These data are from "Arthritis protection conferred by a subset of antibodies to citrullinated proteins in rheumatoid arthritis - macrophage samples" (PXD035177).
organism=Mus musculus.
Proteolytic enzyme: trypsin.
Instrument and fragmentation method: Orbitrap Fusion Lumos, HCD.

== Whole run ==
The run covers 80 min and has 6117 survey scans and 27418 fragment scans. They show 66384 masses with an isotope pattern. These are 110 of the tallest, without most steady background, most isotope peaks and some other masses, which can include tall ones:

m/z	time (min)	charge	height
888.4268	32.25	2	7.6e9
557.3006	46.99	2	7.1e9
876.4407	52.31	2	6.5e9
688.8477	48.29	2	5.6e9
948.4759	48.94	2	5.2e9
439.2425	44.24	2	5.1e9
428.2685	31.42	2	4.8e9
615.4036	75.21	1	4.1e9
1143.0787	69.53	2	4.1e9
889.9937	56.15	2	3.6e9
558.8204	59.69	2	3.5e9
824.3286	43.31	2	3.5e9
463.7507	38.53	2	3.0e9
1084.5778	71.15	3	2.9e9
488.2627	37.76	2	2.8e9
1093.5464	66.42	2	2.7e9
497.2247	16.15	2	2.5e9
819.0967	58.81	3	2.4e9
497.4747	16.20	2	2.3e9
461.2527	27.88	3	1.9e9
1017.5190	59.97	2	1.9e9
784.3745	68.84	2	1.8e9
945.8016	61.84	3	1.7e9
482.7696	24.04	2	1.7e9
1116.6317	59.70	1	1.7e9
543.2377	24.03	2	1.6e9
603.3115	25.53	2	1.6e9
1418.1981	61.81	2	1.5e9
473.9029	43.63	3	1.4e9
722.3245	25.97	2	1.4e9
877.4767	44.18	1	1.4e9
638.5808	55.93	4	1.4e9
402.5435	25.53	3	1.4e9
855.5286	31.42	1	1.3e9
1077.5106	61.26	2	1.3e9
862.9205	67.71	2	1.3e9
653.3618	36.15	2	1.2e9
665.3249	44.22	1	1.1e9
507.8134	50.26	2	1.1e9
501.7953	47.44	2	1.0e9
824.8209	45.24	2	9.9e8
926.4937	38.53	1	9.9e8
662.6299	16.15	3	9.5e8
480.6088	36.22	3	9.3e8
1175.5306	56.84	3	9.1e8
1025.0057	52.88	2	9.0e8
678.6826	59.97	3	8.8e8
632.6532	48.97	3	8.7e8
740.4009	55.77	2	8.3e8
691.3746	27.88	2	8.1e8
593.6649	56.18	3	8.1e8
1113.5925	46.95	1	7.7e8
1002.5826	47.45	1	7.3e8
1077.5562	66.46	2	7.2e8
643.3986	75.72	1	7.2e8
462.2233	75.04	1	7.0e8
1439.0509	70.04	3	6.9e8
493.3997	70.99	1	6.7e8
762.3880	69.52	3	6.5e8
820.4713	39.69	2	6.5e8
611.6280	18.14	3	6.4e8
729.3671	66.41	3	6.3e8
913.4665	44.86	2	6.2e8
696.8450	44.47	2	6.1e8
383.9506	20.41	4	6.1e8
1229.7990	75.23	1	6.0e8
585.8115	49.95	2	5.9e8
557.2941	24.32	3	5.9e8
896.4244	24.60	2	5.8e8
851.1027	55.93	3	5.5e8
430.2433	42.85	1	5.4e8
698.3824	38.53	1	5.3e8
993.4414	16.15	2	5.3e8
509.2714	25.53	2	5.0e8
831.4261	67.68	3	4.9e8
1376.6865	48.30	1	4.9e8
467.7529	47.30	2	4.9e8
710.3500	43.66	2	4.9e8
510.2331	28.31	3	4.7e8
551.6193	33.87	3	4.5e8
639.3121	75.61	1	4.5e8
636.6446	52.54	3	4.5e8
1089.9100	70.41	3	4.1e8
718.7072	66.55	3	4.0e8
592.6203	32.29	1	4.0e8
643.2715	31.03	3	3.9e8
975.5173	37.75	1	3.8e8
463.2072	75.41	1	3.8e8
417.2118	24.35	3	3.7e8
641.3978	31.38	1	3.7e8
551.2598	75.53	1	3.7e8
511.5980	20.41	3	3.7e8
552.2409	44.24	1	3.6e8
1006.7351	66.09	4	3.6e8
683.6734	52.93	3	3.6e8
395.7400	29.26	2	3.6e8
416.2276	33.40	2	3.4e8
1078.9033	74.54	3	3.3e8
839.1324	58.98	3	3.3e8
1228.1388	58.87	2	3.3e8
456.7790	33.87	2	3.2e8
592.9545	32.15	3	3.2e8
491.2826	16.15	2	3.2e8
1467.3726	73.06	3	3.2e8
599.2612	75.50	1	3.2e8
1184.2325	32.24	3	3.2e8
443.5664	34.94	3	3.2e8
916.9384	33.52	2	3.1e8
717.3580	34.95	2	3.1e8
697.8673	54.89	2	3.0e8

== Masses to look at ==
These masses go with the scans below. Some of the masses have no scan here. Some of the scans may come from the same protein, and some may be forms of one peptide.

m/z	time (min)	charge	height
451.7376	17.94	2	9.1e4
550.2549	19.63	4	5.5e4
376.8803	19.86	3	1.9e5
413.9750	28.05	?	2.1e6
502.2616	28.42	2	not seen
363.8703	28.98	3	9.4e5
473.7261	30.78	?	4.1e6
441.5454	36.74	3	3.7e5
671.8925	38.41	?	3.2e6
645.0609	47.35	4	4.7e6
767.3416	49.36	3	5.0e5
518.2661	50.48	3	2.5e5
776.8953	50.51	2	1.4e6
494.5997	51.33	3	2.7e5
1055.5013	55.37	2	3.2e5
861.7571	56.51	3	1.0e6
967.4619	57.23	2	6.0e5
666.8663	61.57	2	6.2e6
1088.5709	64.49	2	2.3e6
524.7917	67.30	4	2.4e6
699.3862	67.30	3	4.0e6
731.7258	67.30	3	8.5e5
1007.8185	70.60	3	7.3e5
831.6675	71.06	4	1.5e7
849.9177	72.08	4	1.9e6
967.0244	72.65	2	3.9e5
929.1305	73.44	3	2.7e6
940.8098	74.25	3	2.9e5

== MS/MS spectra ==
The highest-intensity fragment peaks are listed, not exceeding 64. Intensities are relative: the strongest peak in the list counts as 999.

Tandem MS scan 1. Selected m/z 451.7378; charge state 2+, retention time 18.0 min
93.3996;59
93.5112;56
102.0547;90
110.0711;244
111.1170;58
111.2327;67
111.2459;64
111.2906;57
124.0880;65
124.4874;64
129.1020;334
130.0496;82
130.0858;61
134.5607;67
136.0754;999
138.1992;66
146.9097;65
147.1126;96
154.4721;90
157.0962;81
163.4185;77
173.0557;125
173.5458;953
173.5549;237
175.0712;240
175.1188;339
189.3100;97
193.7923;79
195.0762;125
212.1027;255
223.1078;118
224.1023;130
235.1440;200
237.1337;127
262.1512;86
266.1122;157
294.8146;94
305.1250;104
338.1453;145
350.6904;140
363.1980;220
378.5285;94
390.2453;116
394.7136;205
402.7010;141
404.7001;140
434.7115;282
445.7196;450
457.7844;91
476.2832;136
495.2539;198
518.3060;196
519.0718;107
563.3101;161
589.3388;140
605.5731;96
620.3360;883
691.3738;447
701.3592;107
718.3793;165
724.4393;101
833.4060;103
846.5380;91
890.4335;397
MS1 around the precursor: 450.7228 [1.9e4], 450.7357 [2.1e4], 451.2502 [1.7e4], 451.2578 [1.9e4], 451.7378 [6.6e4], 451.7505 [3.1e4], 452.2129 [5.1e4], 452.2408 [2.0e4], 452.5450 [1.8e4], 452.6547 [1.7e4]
Possible identities:
1) NPAGSITSR, confident
Source protein: Antigen peptide transporter 1 (Tap1, P21958)
Assigned peaks:
175.1188  y1
262.1512  y2
363.1980  y3
476.2832  y4
563.3101  y5
620.3360  y6
691.3738  y7
394.7136  y8++
212.1027  b2
195.0762  b2-NH3
266.1122  b3-NH3

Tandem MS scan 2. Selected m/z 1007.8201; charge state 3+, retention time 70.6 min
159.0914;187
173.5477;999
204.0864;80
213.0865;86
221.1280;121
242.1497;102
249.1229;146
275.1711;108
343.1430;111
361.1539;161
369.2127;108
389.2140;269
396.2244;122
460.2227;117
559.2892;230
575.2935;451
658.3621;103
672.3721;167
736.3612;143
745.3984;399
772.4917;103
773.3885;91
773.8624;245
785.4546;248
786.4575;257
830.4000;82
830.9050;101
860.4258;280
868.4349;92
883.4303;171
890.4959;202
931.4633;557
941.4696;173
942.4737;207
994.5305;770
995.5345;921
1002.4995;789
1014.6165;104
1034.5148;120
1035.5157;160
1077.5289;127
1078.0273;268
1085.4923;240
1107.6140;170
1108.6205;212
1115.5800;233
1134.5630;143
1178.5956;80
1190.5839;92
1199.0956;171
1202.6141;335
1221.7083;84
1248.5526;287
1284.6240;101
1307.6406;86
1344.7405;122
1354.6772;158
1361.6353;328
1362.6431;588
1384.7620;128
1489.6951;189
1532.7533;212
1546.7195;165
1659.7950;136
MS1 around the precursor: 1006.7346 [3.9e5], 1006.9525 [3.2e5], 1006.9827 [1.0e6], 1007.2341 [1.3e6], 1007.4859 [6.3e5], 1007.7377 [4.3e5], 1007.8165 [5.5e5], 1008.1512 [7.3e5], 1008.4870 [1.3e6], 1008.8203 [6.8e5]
Possible identities:
1) GGIEEHLFSDYLQGLC[+57.0215]SLAADGIWNQK, confident
Source protein: NACHT, LRR and PYD domains-containing protein 3 (Nlrp3, Q8R4B8)
Assigned peaks:
275.1711  y2
389.2140  y3
575.2935  y4
745.3984  y6
860.4258  y7
931.4633  y8
1002.4995  y9
1115.5800  y10
1202.6141  y11
1362.6431  y12
1532.7533  y14
830.9050  y15++
736.3612  b7
883.4303  b8
1085.4923  b10
1248.5526  b11
1361.6353  b12
1489.6951  b13
1546.7195  b14
773.8624  b14++
1659.7950  b15
830.4000  b15++
242.1497  LQ internal
343.1430  LC[+57.0215]S-H2O internal
361.1539  LC[+57.0215]S internal
159.0914  imm. W

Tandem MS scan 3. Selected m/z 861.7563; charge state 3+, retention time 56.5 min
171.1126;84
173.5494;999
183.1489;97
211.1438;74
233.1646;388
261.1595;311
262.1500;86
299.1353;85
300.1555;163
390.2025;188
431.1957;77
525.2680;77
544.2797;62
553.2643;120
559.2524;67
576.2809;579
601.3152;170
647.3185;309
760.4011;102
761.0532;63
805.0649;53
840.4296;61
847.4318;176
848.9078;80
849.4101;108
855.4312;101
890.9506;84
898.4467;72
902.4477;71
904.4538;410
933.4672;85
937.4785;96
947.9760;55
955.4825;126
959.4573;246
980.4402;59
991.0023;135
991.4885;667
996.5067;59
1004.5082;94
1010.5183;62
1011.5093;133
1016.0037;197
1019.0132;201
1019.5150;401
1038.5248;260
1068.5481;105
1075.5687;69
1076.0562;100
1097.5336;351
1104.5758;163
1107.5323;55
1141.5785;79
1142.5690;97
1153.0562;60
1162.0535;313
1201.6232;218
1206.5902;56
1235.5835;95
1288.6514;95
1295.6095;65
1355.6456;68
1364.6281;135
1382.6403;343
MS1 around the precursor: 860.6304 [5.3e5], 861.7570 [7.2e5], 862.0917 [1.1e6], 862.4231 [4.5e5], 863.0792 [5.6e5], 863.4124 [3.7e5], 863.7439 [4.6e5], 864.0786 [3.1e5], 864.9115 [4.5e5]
Possible identities:
1) IFEYLDRTPC[+57.0215]SPLSGSLAPSNMK, confident
Source protein: Antigen peptide transporter 1 (Tap1, P21958)
Assigned peaks:
576.2809  y5
647.3185  y6
760.4011  y7
847.4318  y8
904.4538  y9
991.4885  y10
1104.5758  y11
1201.6232  y12
601.3152  y12++
1288.6514  y13
959.4573  y18++
1016.0037  y19++
1097.5336  y20++
1162.0535  y21++
1235.5835  y22++
261.1595  b2
390.2025  b3
553.2643  b4
937.4785  b7
1038.5248  b8
1295.6095  b10
1382.6403  b11
559.2524  y5-NH3
544.2797  y11-NH3++
1153.0562  y21-H2O++
1364.6281  b11-H2O
233.1646  a2
525.2680  a4
183.1489  PL-CO internal
211.1438  PL internal
299.1353  PSN internal

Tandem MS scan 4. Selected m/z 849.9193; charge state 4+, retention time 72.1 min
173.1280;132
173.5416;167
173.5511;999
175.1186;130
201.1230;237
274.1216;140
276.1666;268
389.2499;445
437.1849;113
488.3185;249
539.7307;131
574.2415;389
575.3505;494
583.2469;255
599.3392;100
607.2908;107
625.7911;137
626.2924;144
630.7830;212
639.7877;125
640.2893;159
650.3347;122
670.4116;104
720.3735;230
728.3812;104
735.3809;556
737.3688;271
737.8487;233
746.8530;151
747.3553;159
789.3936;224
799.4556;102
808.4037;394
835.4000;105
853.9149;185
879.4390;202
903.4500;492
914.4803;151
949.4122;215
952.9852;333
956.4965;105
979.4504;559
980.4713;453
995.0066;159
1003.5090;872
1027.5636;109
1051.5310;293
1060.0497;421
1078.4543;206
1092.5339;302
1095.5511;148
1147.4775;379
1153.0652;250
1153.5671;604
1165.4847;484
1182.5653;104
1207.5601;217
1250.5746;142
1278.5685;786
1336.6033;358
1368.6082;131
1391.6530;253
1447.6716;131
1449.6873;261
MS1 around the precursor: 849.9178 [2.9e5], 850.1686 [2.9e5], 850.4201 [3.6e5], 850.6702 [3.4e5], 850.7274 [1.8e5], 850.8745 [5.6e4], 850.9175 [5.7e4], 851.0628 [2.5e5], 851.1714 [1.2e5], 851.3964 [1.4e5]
Possible identities:
1) M[+15.9949]LC[+57.0215]RD[+57.0215]TVESLITVVEKLEDLEDC[+57.0215]SVLTR, unlikely
2) [+57.0215]-M[+15.9949]LC[+57.0215]RDTVESLITVVEKLEDLEDC[+57.0215]SVLTR, unlikely
Localization is not certain.
Source protein: Cis-aconitate decarboxylase (Acod1, P54987), if the peptide is right
Assigned peaks for the first candidate:
175.1186  y1
276.1666  y2
389.2499  y3
488.3185  y4
575.3505  y5
735.3809  y6
979.4504  y8
1092.5339  y9
1207.5601  y10
1336.6033  y11
1449.6873  y12
789.3936  y13++
853.9149  y14++
903.4500  y15++
952.9852  y16++
1003.5090  y17++
1060.0497  y18++
949.4122  b7
1078.4543  b8
539.7307  b8++
1165.4847  b9
583.2469  b9++
1278.5685  b10
639.7877  b10++
1391.6530  b11
746.8530  b12++
1095.5511  b18++
1153.0652  b19++
1051.5310  y18-NH3++
1147.4775  b9-H2O
574.2415  b9-H2O++
630.7830  b10-H2O++
737.8487  b12-H2O++
173.1280  TV-CO internal
201.1230  TV internal
274.1216  LC[+57.0215] internal
640.2893  b10++ 13C
747.3553  b12++ 13C
1153.5671  b19++ 13C

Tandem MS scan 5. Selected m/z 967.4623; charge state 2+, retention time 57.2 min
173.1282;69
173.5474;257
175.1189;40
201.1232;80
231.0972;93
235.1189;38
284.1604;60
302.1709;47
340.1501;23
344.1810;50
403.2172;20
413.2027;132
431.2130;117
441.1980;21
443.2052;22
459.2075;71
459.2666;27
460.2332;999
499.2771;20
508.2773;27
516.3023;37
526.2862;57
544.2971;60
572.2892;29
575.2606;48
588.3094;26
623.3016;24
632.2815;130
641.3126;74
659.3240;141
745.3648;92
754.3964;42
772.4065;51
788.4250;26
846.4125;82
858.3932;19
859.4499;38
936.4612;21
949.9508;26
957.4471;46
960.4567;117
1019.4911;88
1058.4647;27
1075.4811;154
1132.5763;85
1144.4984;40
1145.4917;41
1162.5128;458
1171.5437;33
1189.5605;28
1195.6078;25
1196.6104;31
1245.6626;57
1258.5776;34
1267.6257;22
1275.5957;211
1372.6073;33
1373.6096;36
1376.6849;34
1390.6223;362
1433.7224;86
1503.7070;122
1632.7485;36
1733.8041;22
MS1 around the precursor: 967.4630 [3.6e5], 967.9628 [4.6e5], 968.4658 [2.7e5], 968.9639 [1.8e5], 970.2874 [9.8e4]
Possible identities:
1) SLTELDLSDNTLGDPGMR, confident
Source protein: NACHT, LRR and PYD domains-containing protein 3 (Nlrp3, Q8R4B8)
Assigned peaks:
175.1189  y1
460.2332  y4
575.2606  y5
632.2815  y6
745.3648  y7
846.4125  y8
960.4567  y9
1075.4811  y10
1162.5128  y11
1275.5957  y12
1390.6223  y13
1503.7070  y14
1632.7485  y15
1733.8041  y16
201.1232  b2
302.1709  b3
431.2130  b4
544.2971  b5
659.3240  b6
772.4065  b7
1189.5605  b11
443.2052  y4-NH3
1058.4647  y10-NH3
1144.4984  y11-H2O
1145.4917  y11-NH3
1258.5776  y12-NH3
1372.6073  y13-H2O
1373.6096  y13-NH3
858.3932  y16-H2O++
284.1604  b3-H2O
413.2027  b4-H2O
526.2862  b5-H2O
641.3126  b6-H2O
754.3964  b7-H2O
1171.5437  b11-H2O
173.1282  a2
403.2172  a4
516.3023  a5
231.0972  TE internal
344.1810  LTE internal
459.2075  TELD internal

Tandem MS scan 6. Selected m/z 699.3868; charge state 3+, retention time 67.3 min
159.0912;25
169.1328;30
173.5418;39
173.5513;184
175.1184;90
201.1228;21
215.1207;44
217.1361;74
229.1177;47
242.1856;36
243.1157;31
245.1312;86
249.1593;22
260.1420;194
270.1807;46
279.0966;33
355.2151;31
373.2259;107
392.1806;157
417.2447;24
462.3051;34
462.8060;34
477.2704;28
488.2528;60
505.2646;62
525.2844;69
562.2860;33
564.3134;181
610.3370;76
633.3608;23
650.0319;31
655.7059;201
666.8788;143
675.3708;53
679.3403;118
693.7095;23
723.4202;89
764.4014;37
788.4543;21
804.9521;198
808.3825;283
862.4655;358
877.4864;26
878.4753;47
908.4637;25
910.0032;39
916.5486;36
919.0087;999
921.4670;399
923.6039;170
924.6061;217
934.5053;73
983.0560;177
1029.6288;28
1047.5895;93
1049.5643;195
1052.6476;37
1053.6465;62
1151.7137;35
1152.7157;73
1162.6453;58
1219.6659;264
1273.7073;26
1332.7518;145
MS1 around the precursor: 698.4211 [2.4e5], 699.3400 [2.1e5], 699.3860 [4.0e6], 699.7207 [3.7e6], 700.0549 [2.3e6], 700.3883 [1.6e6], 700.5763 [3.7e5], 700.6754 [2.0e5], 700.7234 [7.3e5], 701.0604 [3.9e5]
Possible identities:
1) MKLDYILGLKIEDFLER, confident
Source protein: Small ribosomal subunit protein uS4 (Rps9, Q6ZWN5)
Assigned peaks:
175.1184  y1
417.2447  y3
564.3134  y4
679.3403  y5
808.3825  y6
921.4670  y7
1049.5643  y8
525.2844  y8++
1162.6453  y9
1219.6659  y10
610.3370  y10++
1332.7518  y11
666.8788  y11++
723.4202  y12++
804.9521  y13++
862.4655  y14++
919.0087  y15++
983.0560  y16++
655.7059  y16+++
260.1420  b2
373.2259  b3
488.2528  b4
764.4014  b6
877.4864  b7
934.5053  b8
1047.5895  b9
910.0032  y15-H2O++
243.1157  b2-NH3
355.2151  b3-H2O
693.7095  p-NH3+++
201.1228  LD-CO internal
229.1177  LD internal
242.1856  KL internal
279.0966  DY internal
392.1806  LDY internal
505.2646  LDYI internal

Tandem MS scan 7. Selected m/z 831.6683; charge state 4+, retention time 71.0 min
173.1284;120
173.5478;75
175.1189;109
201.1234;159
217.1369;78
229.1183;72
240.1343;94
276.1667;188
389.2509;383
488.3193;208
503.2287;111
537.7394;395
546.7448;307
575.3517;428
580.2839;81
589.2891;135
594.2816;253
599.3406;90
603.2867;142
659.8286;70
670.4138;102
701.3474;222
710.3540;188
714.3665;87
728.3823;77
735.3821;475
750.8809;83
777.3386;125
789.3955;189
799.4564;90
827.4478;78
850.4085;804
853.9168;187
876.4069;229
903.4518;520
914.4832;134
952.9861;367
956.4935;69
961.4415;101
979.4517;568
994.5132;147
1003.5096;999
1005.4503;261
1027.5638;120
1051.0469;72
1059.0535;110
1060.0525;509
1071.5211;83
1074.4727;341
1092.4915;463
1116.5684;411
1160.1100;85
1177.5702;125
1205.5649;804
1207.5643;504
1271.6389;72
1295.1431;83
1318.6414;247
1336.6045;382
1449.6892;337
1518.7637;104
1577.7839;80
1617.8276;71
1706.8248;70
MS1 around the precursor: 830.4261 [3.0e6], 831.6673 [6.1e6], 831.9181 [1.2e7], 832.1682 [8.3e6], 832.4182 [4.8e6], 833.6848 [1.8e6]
Possible identities:
1) MLC[+57.0215]RDTVESLITVVEKLEDLEDC[+57.0215]SVLTR, confident
Source protein: Cis-aconitate decarboxylase (Acod1, P54987)
Assigned peaks:
175.1189  y1
276.1667  y2
389.2509  y3
488.3193  y4
575.3517  y5
735.3821  y6
850.4085  y7
979.4517  y8
1207.5643  y10
1336.6045  y11
1449.6892  y12
1577.7839  y13
789.3955  y13++
1706.8248  y14
853.9168  y14++
903.4518  y15++
952.9861  y16++
1003.5096  y17++
1060.0525  y18++
1160.1100  y20++
777.3386  b6
876.4069  b7
1005.4503  b8
503.2287  b8++
1092.4915  b9
546.7448  b9++
1205.5649  b10
603.2867  b10++
1318.6414  b11
659.8286  b11++
710.3540  b12++
1518.7637  b13
1617.8276  b14
1059.0535  b18++
1116.5684  b19++
1295.1431  b22++
961.4415  y8-H2O
1051.0469  y18-H2O++
1074.4727  b9-H2O
537.7394  b9-H2O++
594.2816  b10-H2O++
701.3474  b12-H2O++
750.8809  b13-H2O++
217.1369  a2
1177.5702  a10
173.1284  TV-CO internal
201.1234  TV internal
229.1183  VE internal

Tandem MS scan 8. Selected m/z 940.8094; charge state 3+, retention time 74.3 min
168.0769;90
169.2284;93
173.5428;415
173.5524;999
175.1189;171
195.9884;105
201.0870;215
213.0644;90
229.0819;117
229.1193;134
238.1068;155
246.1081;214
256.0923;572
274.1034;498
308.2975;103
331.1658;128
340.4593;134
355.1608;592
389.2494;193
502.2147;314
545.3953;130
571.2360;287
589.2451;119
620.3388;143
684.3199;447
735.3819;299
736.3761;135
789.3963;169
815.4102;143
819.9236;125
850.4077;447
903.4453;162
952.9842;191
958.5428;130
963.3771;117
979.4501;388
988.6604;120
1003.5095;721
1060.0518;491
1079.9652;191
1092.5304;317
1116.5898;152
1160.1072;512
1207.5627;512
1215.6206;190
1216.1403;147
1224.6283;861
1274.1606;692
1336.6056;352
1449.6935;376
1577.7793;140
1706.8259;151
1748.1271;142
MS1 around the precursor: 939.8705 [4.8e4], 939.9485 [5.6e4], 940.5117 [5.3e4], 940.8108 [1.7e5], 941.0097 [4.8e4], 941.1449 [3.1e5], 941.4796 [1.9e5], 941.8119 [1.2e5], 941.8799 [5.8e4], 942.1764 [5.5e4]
Relative to scan 7, the neutral mass is about 503.24 Da lighter. Recurring here: scan 7's y13, y13++, y14, y15++, y16++, y17++, y18++ and y20++. Moved by the same mass: scan 7's b6 to 274.1034 (b2 here), b8 to 502.2147 (b4 here), b9 to 589.2451 (b5 here), b11 to 815.4102 (b7 here).
Possible identities:
1) [+57.0215]-DTVESLITVVEKLEDLEDC[+57.0215]SVLTR, possible
2) D[+57.0215]TVESLITVVEKLEDLEDC[+57.0215]SVLTR, unlikely
Localization is not certain.
Source protein: Cis-aconitate decarboxylase (Acod1, P54987), if the peptide is right
Assigned peaks for the first candidate:
175.1189  y1
389.2494  y3
735.3819  y6
850.4077  y7
979.4501  y8
1092.5304  y9
1207.5627  y10
1336.6056  y11
1449.6935  y12
1577.7793  y13
789.3963  y13++
1706.8259  y14
903.4453  y15++
952.9842  y16++
1003.5095  y17++
1060.0518  y18++
1116.5898  y19++
1160.1072  y20++
1224.6283  y21++
1274.1606  y22++
274.1034  b2
502.2147  b4
589.2451  b5
815.4102  b7
1215.6206  y21-H2O++
256.0923  b2-H2O
355.1608  b3-H2O
571.2360  b5-H2O
684.3199  b6-H2O
246.1081  a2
229.1193  VE internal

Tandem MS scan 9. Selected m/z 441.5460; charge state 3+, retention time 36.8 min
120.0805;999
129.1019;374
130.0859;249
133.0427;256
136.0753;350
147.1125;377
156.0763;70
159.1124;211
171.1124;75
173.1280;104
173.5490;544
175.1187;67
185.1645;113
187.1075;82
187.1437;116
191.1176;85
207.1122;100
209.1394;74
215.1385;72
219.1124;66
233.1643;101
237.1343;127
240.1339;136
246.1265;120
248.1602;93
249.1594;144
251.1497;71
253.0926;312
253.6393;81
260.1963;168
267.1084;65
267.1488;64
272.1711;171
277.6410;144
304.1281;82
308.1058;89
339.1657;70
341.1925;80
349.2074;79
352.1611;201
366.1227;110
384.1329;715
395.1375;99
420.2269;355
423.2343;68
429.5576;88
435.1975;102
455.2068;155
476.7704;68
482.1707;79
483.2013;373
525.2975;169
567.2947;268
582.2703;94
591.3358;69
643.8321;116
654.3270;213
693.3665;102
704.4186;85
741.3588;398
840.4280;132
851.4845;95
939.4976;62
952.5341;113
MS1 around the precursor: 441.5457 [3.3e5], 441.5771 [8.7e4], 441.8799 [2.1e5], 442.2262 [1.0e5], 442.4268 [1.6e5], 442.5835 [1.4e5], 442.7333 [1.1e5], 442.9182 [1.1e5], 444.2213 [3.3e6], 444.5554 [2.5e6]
Possible identities:
1) MDHVVSSFC[+57.0215]IK, confident
Source protein: NACHT, LRR and PYD domains-containing protein 3 (Nlrp3, Q8R4B8)
Assigned peaks:
147.1125  y1
260.1963  y2
420.2269  y3
567.2947  y4
654.3270  y5
741.3588  y6
840.4280  y7
939.4976  y8
384.1329  b3
483.2013  b4
582.2703  b5
129.1019  y1-H2O
130.0859  y1-NH3
366.1227  b3-H2O
455.2068  a4
159.1124  VS-CO internal
187.1075  VS internal
209.1394  HV-CO internal
237.1343  HV internal
253.0926  DH internal
308.1058  FC[+57.0215] internal
352.1611  DHV internal
395.1375  SFC[+57.0215] internal
423.2343  HVVS internal
482.1707  SSFC[+57.0215] internal
120.0805  imm. F
133.0427  imm. C(cam)

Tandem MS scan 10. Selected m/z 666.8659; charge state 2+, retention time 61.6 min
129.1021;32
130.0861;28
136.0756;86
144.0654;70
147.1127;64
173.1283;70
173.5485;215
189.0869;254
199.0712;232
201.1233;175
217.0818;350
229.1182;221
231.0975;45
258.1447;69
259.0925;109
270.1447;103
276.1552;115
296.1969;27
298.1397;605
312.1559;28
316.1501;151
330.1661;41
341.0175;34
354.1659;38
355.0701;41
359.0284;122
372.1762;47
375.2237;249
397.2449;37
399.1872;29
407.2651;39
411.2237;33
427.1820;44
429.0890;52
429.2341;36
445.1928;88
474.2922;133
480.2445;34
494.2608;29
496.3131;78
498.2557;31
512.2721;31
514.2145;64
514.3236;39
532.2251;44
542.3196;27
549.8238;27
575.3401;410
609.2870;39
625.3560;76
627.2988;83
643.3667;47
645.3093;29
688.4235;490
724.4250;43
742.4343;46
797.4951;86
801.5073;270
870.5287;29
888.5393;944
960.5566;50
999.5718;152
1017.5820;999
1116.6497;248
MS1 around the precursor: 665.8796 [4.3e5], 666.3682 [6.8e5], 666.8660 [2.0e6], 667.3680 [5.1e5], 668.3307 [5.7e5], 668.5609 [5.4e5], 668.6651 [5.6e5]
Possible identities:
1) DTVESLITVVEK, confident
Source protein: Cis-aconitate decarboxylase (Acod1, P54987)
Assigned peaks:
147.1127  y1
276.1552  y2
375.2237  y3
474.2922  y4
575.3401  y5
688.4235  y6
801.5073  y7
888.5393  y8
1017.5820  y9
1116.6497  y10
217.0818  b2
316.1501  b3
445.1928  b4
532.2251  b5
645.3093  b6
129.1021  y1-H2O
130.0861  y1-NH3
258.1447  y2-H2O
870.5287  y8-H2O
999.5718  y9-H2O
549.8238  y10-H2O++
199.0712  b2-H2O
298.1397  b3-H2O
427.1820  b4-H2O
514.2145  b5-H2O
627.2988  b6-H2O
189.0869  a2
173.1283  TV-CO internal
201.1233  TV internal
229.1182  VE internal
312.1559  TVE-H2O internal
330.1661  TVE internal
429.2341  VESL internal

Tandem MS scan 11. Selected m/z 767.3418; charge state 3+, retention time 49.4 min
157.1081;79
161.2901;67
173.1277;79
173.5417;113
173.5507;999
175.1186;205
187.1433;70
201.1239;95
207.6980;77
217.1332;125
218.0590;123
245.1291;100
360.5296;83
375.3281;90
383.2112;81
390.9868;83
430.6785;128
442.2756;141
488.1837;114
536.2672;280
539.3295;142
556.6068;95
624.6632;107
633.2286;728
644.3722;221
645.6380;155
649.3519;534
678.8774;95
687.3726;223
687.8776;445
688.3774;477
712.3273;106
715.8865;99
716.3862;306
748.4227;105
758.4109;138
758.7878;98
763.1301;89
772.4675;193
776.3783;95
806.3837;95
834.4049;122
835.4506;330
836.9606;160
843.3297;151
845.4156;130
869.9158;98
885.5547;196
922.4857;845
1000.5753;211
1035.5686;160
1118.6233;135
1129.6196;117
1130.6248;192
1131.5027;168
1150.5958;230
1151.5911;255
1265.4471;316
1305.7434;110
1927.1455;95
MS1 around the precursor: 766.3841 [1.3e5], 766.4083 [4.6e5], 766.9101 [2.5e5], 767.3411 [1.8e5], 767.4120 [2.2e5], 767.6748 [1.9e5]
Possible identities:
1) C[+57.0215]GLSHQC[+57.0215]C[+57.0215]FDISSVLSSSQK, probable
Source protein: NACHT, LRR and PYD domains-containing protein 3 (Nlrp3, Q8R4B8)
Assigned peaks:
536.2672  y5
649.3519  y6
748.4227  y7
835.4506  y8
922.4857  y9
1035.5686  y10
1150.5958  y11
218.0590  b2
843.3297  b7
1265.4471  b10
633.2286  b10++
1151.5911  y11 13C

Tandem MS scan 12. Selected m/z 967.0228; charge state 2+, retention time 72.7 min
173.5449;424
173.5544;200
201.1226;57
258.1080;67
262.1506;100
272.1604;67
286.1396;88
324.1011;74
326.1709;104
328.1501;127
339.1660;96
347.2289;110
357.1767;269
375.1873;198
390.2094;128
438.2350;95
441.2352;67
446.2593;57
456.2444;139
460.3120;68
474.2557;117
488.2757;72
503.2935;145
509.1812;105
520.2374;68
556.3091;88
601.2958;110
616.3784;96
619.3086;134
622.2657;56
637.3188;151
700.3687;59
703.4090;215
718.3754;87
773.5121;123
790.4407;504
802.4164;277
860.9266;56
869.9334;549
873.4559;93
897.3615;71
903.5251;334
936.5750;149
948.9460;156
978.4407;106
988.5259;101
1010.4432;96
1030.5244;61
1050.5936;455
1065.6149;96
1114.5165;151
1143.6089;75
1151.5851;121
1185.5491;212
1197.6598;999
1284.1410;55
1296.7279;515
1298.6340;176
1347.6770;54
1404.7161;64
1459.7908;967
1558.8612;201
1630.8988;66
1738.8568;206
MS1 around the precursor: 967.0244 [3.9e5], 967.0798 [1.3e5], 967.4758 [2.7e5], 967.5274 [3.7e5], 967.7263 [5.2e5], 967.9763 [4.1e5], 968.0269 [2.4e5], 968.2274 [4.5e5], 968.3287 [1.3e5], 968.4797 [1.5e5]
Possible identities:
1) TTTAVYVFFLSSLLQSR, confident
Source protein: NACHT, LRR and PYD domains-containing protein 3 (Nlrp3, Q8R4B8)
Assigned peaks:
262.1506  y2
390.2094  y3
503.2935  y4
616.3784  y5
703.4090  y6
790.4407  y7
903.5251  y8
1050.5936  y9
1197.6598  y10
1296.7279  y11
1459.7908  y12
1558.8612  y13
375.1873  b4
474.2557  b5
637.3188  b6
1030.5244  b9
1143.6089  b10
286.1396  b3-H2O
357.1767  b4-H2O
456.2444  b5-H2O
619.3086  b6-H2O
718.3754  b7-H2O
446.2593  a5
201.1226  LS internal
272.1604  TAV internal

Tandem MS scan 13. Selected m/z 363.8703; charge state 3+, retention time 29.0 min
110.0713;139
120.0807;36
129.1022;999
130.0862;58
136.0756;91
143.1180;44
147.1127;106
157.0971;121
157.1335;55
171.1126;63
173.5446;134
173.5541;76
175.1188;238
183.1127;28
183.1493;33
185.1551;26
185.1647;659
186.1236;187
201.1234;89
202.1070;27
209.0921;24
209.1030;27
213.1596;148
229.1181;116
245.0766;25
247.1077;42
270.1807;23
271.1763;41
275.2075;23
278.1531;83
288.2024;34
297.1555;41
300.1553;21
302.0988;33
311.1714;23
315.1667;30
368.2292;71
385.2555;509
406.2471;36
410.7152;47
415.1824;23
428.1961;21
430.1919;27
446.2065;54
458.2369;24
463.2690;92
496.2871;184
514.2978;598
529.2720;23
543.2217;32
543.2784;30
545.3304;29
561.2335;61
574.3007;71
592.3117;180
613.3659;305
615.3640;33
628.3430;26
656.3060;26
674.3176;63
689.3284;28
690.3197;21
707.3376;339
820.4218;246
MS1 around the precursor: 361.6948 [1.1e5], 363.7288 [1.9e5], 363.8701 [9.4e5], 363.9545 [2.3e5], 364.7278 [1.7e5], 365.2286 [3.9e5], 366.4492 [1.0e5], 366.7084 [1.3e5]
Possible identities:
1) IGVLDEGKMK, confident
Source protein: Small ribosomal subunit protein uS4 (Rps9, Q6ZWN5)
Assigned peaks:
147.1127  y1
278.1531  y2
406.2471  y3
463.2690  y4
592.3117  y5
707.3376  y6
820.4218  y7
410.7152  y7++
171.1126  b2
270.1807  b3
129.1022  y1-H2O
130.0862  y1-NH3
574.3007  y5-H2O
689.3284  y6-H2O
143.1180  a2
297.1555  EGK-H2O internal
302.0988  DEG internal
315.1667  EGK internal
415.1824  LDEG internal
430.1919  DEGK internal
446.2065  EGKM internal

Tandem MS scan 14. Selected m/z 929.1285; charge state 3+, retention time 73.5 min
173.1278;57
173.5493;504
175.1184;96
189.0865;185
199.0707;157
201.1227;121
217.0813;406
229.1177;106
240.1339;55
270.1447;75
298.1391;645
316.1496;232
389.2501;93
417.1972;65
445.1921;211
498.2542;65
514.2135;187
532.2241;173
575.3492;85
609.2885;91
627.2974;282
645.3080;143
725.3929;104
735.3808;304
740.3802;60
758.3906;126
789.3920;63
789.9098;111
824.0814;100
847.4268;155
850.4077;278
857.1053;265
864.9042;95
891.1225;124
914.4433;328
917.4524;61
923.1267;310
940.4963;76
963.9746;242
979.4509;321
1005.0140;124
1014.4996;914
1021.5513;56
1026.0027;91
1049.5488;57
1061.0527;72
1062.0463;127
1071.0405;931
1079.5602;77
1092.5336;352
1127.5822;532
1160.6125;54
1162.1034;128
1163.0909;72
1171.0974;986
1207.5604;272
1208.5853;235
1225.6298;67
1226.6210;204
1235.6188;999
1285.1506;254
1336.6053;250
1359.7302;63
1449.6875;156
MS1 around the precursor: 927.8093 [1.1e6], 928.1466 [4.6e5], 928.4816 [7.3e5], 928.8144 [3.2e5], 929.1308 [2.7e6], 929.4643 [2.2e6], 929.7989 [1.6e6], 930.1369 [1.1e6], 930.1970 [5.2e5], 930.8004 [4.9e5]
Compared with scan 7, the neutral mass is about 538.28 Da lighter. Recurring here: scan 7's y5, y6, y7, y8, y10, y11, y12 and y13++. Moved by the same mass, divided by the ion's charge: that scan's b18++ to 789.9098 (b14++ here), b19++ to 847.4268 (b15++ here), b22++ to 1026.0027 (b18++ here).
Possible identities:
1) DTVESLITVVEKLEDLEDC[+57.0215]SVLTR + a sodium ion in place of a proton (+21.982 Da) (site open), probable
Source protein: Cis-aconitate decarboxylase (Acod1, P54987)
Assigned peaks:
175.1184  y1
389.2501  y3
575.3492  y5
735.3808  y6
850.4077  y7
979.4509  y8
1092.5336  y9
1207.5604  y10
1336.6053  y11
1449.6875  y12
789.3920  y13++
864.9042  y14++
914.4433  y15++
963.9746  y16++
1014.4996  y17++
1071.0405  y18++
1127.5822  y19++
1171.0974  y20++
1235.6188  y21++
824.0814  y21+++
1285.1506  y22++
857.1053  y22+++
217.0813  b2
316.1496  b3
445.1921  b4
532.2241  b5
645.3080  b6
758.3906  b7
725.3929  b13++
789.9098  b14++
847.4268  b15++
1026.0027  b18++
417.1972  y7-NH3++
1162.1034  y20-H2O++
1226.6210  y21-H2O++
199.0707  b2-H2O
298.1391  b3-H2O
514.2135  b5-H2O
627.2974  b6-H2O
740.3802  b7-H2O
940.4963  b9-H2O
189.0865  a2
923.1267  p-H2O+++
173.1278  TV-CO internal
201.1227  TV internal
229.1177  VE internal

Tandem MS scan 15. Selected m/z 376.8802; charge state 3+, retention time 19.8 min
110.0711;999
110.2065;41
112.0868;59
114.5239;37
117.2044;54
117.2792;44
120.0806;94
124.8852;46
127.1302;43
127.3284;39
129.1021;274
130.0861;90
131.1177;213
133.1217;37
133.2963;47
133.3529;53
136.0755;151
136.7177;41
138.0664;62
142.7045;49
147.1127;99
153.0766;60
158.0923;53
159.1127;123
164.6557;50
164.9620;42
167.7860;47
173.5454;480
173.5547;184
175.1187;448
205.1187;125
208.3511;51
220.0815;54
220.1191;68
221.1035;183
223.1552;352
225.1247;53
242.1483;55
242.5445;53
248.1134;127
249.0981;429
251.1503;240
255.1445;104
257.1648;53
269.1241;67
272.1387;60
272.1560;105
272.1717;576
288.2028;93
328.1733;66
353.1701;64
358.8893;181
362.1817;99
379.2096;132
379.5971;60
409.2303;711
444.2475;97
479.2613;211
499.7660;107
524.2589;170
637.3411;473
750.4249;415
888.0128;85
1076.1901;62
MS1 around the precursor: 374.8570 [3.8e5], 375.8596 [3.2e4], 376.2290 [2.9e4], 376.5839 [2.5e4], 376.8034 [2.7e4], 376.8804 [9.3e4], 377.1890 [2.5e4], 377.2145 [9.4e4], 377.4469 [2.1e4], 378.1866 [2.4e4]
Possible identities:
1) LQHLLDHPR, confident
Source protein: NACHT, LRR and PYD domains-containing protein 3 (Nlrp3, Q8R4B8)
Assigned peaks:
175.1187  y1
272.1717  y2
409.2303  y3
205.1187  y3++
524.2589  y4
637.3411  y5
750.4249  y6
444.2475  y7++
242.1483  b2
379.2096  b3
158.0923  y1-NH3
255.1445  y2-NH3
499.7660  y8-NH3++
225.1247  b2-NH3
362.1817  b3-NH3
223.1552  HL-CO internal
251.1503  HL internal
479.2613  HLLD internal
110.0711  imm. H
112.0868  imm. R-NH3

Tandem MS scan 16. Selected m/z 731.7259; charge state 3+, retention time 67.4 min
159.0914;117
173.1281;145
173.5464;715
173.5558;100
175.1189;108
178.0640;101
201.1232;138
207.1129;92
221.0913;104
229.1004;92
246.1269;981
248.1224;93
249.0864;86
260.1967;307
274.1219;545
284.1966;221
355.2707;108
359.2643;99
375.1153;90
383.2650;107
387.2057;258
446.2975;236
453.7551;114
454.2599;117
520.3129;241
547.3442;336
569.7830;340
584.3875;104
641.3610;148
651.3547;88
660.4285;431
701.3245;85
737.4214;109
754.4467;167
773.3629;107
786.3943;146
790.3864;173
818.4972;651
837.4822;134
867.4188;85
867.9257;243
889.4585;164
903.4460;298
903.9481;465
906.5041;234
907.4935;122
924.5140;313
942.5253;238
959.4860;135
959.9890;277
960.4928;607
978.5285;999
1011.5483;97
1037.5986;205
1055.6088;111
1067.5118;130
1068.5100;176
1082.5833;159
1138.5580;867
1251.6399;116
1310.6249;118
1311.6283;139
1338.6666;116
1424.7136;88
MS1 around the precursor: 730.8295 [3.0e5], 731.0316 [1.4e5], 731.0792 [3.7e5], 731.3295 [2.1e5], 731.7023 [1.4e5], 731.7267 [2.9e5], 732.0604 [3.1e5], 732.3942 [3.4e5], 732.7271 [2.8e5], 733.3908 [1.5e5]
Possible identities:
1) LGLVNSGLTSIC[+57.0215]C[+57.0215]SALTSVLK, confident
Source protein: NACHT, LRR and PYD domains-containing protein 3 (Nlrp3, Q8R4B8)
Assigned peaks:
260.1967  y2
359.2643  y3
446.2975  y4
547.3442  y5
660.4285  y6
818.4972  y8
978.5285  y9
1138.5580  y10
569.7830  y10++
1251.6399  y11
1338.6666  y12
284.1966  b3
383.2650  b4
641.3610  b7
754.4467  b8
942.5253  b10
1055.6088  b11
737.4214  b8-NH3
837.4822  b9-H2O
924.5140  b10-H2O
1037.5986  b11-H2O
355.2707  a4
173.1281  SI-CO internal
201.1232  SI internal
246.1269  IC[+57.0215]-CO internal
274.1219  IC[+57.0215] internal

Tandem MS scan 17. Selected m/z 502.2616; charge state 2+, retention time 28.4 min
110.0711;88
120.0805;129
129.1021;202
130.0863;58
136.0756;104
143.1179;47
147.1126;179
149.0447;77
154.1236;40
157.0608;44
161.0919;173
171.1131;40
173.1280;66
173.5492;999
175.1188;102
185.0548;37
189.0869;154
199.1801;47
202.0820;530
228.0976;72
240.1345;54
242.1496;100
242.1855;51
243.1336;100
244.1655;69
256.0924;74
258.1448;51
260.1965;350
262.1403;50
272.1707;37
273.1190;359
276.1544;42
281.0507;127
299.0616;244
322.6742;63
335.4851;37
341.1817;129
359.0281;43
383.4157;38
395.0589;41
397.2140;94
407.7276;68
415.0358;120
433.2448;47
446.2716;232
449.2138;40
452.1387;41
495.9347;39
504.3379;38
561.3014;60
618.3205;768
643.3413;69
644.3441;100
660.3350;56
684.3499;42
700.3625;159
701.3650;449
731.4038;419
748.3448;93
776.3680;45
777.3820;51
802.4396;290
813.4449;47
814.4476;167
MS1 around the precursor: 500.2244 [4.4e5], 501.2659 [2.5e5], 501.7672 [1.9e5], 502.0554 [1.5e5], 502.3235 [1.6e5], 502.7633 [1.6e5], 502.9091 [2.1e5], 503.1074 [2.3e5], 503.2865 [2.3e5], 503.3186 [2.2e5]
Possible identities:
1) SNALGDTGLR, confident
Source protein: NACHT, LRR and PYD domains-containing protein 3 (Nlrp3, Q8R4B8)
Assigned peaks:
175.1188  y1
446.2716  y4
561.3014  y5
618.3205  y6
731.4038  y7
802.4396  y8
202.0820  b2
273.1190  b3
185.0548  b2-NH3
256.0924  b3-NH3
242.1496  ALG internal

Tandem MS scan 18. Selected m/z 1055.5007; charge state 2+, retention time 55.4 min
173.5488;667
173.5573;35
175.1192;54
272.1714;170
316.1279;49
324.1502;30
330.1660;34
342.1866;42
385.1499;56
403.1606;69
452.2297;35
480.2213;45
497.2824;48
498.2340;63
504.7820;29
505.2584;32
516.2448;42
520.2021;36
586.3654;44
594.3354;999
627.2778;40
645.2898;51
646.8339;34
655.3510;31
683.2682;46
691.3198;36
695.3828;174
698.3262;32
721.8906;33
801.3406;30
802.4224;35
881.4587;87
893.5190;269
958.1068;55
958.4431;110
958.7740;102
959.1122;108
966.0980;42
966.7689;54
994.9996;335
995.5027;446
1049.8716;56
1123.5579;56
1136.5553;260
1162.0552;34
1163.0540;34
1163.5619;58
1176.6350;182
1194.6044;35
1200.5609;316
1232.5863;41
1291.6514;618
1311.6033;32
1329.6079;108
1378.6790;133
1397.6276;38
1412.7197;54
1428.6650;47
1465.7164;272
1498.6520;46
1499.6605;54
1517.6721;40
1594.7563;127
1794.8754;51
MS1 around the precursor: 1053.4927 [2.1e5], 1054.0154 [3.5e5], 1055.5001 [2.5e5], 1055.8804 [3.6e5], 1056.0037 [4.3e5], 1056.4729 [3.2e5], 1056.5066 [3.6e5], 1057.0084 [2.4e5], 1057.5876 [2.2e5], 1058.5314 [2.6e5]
Possible identities: unassigned

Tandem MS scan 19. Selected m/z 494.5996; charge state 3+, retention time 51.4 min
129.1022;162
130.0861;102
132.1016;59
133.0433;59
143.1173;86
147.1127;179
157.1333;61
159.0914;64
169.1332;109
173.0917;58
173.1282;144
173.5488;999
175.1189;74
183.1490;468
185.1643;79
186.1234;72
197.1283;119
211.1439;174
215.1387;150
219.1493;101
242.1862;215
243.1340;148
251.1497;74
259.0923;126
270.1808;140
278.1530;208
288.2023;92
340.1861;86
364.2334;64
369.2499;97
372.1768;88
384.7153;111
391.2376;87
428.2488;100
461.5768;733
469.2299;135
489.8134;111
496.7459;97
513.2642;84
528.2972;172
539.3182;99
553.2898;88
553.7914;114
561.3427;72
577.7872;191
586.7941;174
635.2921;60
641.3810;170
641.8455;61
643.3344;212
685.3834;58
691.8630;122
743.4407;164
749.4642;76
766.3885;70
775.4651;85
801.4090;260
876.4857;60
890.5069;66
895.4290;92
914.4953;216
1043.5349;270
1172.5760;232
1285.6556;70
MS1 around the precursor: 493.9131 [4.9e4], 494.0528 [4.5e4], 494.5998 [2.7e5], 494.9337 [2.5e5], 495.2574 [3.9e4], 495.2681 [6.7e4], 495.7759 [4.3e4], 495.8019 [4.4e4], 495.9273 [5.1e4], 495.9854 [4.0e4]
Possible identities:
1) VPLEELC[+57.0215]LHIMK, confident
Source protein: ATP-dependent RNA helicase DHX29 (Dhx29, Q6PGC1)
Assigned peaks:
147.1127  y1
278.1530  y2
391.2376  y3
528.2972  y4
641.3810  y5
801.4090  y6
914.4953  y7
1043.5349  y8
1172.5760  y9
586.7941  y9++
1285.6556  y10
643.3344  y10++
691.8630  y11++
461.5768  y11+++
197.1283  b2
129.1022  y1-H2O
130.0861  y1-NH3
513.2642  y8-H2O++
577.7872  y9-H2O++
169.1332  a2
340.1861  PLE internal
364.2334  LHI internal
372.1768  LEE internal
469.2299  PLEE internal
133.0433  imm. C(cam)

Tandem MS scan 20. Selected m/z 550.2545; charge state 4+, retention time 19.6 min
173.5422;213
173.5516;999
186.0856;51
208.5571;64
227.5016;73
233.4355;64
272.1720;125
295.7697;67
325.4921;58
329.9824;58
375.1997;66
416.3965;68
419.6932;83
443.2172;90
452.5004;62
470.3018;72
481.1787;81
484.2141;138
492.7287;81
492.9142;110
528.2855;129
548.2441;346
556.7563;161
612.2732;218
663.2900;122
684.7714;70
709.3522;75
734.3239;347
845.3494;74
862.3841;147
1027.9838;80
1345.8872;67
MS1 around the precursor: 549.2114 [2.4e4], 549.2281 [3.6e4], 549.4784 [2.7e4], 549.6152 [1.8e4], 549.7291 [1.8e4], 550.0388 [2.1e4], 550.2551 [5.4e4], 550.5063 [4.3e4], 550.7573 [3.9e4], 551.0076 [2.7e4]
Possible identities:
1) QRTHEDAEQQLQAC[+57.0215]QAER, probable
Source protein: B-cell differentiation antigen CD72 (Cd72, P21855)
Assigned peaks:
375.1997  y3
663.2900  y5
734.3239  y6
862.3841  y7
419.6932  b7++
484.2141  b8++
548.2441  b9++
612.2732  b10++
845.3494  y7-NH3

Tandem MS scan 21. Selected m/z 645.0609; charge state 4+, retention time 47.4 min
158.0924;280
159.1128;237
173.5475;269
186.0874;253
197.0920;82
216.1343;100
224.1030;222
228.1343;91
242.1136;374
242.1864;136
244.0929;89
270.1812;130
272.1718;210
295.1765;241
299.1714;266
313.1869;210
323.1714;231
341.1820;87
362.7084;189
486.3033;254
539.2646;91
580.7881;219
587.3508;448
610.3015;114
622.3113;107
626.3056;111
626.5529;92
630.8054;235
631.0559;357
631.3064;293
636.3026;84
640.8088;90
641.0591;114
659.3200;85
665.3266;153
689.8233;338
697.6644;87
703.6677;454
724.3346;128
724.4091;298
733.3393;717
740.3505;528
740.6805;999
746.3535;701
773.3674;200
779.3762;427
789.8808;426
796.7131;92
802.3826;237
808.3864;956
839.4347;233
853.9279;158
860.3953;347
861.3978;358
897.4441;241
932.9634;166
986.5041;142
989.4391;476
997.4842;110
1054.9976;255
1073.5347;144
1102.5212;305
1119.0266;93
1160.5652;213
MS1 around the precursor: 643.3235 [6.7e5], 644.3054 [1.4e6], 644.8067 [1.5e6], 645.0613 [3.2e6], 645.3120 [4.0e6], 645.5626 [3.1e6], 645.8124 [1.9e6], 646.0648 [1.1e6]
Possible identities:
1) GPSVQDEASKLSSMSSFDHTTLPR, confident
Source protein: Cis-aconitate decarboxylase (Acod1, P54987)
Assigned peaks:
272.1718  y2
486.3033  y4
587.3508  y5
724.4091  y6
362.7084  y6++
839.4347  y7
986.5041  y8
1073.5347  y9
1160.5652  y10
580.7881  y10++
689.8233  y12++
733.3393  y13++
789.8808  y14++
853.9279  y15++
897.4441  y16++
932.9634  y17++
622.3113  y17+++
997.4842  y18++
665.3266  y18+++
1054.9976  y19++
703.6677  y19+++
1119.0266  y20++
746.3535  y20+++
779.3762  y21+++
808.3864  y22+++
630.8054  y23++++
242.1136  b3
341.1820  b4
158.0924  y1-NH3
724.3346  y13-H2O++
224.1030  b3-H2O
323.1714  b4-H2O
313.1869  a4
640.8088  p-NH3++++
216.1343  SK internal
228.1343  VQ internal
242.1864  KL internal
244.0929  QD internal
631.0559  y23++++ 13C
631.3064  y23++++ 13C2
641.0591  p-NH3++++ 13C
Likely interfering peptide: NALESYAFNMK (2+), giving b2 186.0874, b3 299.1714, y4 539.2646, y5 610.3015, y6 773.3674, y7 860.3953, y8 989.4391, y9 1102.5212

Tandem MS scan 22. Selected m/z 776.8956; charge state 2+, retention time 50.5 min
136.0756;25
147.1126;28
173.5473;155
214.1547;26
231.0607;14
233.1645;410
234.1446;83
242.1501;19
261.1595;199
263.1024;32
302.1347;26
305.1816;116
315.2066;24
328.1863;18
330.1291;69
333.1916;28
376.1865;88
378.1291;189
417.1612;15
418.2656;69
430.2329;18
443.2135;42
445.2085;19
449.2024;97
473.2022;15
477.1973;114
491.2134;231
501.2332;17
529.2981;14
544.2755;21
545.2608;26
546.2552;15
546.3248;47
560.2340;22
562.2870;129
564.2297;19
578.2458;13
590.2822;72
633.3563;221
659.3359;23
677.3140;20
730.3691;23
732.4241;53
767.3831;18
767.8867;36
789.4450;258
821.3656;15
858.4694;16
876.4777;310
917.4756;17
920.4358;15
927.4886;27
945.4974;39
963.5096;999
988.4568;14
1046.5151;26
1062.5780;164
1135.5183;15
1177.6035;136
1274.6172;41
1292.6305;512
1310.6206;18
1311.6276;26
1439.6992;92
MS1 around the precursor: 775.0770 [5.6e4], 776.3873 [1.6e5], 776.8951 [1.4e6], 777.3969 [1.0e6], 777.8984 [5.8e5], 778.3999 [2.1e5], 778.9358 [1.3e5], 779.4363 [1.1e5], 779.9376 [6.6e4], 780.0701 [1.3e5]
Possible identities:
1) IFDDVSSGVSQLASK, confident
Source protein: ADP-ribosylation factor GTPase-activating protein 1 (Arfgap1, Q9EPJ9)
Assigned peaks:
147.1126  y1
234.1446  y2
305.1816  y3
418.2656  y4
546.3248  y5
633.3563  y6
732.4241  y7
789.4450  y8
876.4777  y9
963.5096  y10
1062.5780  y11
1177.6035  y12
1292.6305  y13
1439.6992  y14
261.1595  b2
376.1865  b3
491.2134  b4
590.2822  b5
677.3140  b6
821.3656  b8
920.4358  b9
1135.5183  b11
529.2981  y5-NH3
858.4694  y9-H2O
430.2329  y9-NH3++
945.4974  y10-H2O
1274.6172  y13-H2O
473.2022  b4-H2O
233.1645  a2
562.2870  a5
767.8867  p-H2O++
214.1547  QL-CO internal
231.0607  DD internal
242.1501  QL internal
263.1024  FD internal
302.1347  DVS internal
330.1291  DDV internal
378.1291  FDD internal
417.1612  DDVS internal
477.1973  FDDV internal

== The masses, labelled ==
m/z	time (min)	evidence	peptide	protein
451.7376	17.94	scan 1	NPAGSITSR	Tap1
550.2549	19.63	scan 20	QRTHEDAEQQLQAC[+57.0215]QAER	Cd72
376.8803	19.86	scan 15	LQHLLDHPR	Nlrp3
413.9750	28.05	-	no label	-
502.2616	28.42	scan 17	SNALGDTGLR	Nlrp3
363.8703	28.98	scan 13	IGVLDEGKMK	Rps9
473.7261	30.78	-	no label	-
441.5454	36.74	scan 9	MDHVVSSFC[+57.0215]IK	Nlrp3
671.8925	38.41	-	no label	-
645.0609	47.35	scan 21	GPSVQDEASKLSSMSSFDHTTLPR	Acod1
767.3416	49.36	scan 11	C[+57.0215]GLSHQC[+57.0215]C[+57.0215]FDISSVLSSSQK	Nlrp3
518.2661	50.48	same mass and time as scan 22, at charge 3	IFDDVSSGVSQLASK	Arfgap1
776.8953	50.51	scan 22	IFDDVSSGVSQLASK	Arfgap1
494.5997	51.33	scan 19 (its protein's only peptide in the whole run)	VPLEELC[+57.0215]LHIMK	Dhx29 (rests on one peptide)
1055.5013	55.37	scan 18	no label	-
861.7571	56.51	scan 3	IFEYLDRTPC[+57.0215]SPLSGSLAPSNMK	Tap1
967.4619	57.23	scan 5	SLTELDLSDNTLGDPGMR	Nlrp3
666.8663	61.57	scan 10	DTVESLITVVEK	Acod1
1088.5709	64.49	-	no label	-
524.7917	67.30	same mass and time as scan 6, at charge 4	MKLDYILGLKIEDFLER	Rps9
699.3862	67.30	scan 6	MKLDYILGLKIEDFLER	Rps9
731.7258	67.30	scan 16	LGLVNSGLTSIC[+57.0215]C[+57.0215]SALTSVLK	Nlrp3
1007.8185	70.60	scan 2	GGIEEHLFSDYLQGLC[+57.0215]SLAADGIWNQK	Nlrp3
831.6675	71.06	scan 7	MLC[+57.0215]RDTVESLITVVEKLEDLEDC[+57.0215]SVLTR	Acod1
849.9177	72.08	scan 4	M[+15.9949]LC[+57.0215]RD[+57.0215]TVESLITVVEKLEDLEDC[+57.0215]SVLTR (only a guess)	Acod1, if the peptide is right
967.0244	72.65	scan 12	TTTAVYVFFLSSLLQSR	Nlrp3
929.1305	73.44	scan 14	DTVESLITVVEKLEDLEDC[+57.0215]SVLTR, carrying a sodium ion in place of a proton (+21.982 Da) at an undetermined site	Acod1
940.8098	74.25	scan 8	[+57.0215]-DTVESLITVVEKLEDLEDC[+57.0215]SVLTR (uncertain)	Acod1, if the peptide is right

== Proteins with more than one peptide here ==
- Scans 1 and 3: 2 peptides of Antigen peptide transporter 1 (Tap1, P21958). These scans cover residues 255-263 and 454-476 of its 724 residues.
- Scans 2, 5, 9, 11, 12, 15, 16 and 17: 8 peptides of NACHT, LRR and PYD domains-containing protein 3 (Nlrp3, Q8R4B8). These scans cover residues 354-362, 434-477, 659-669, 739-756, 777-796, 886-906 and 918-927 of its 1033 residues.
- Scans 6 and 13: 2 peptides of Small ribosomal subunit protein uS4 (Rps9, Q6ZWN5). These scans cover residues 84-108 of its 194 residues.
- Scans 7, 10, 14 and 21: 4 peptides of Cis-aconitate decarboxylase (Acod1, P54987). These scans cover residues 430-457 and 461-484 of its 488 residues. Scans 4 and 8 may belong here too.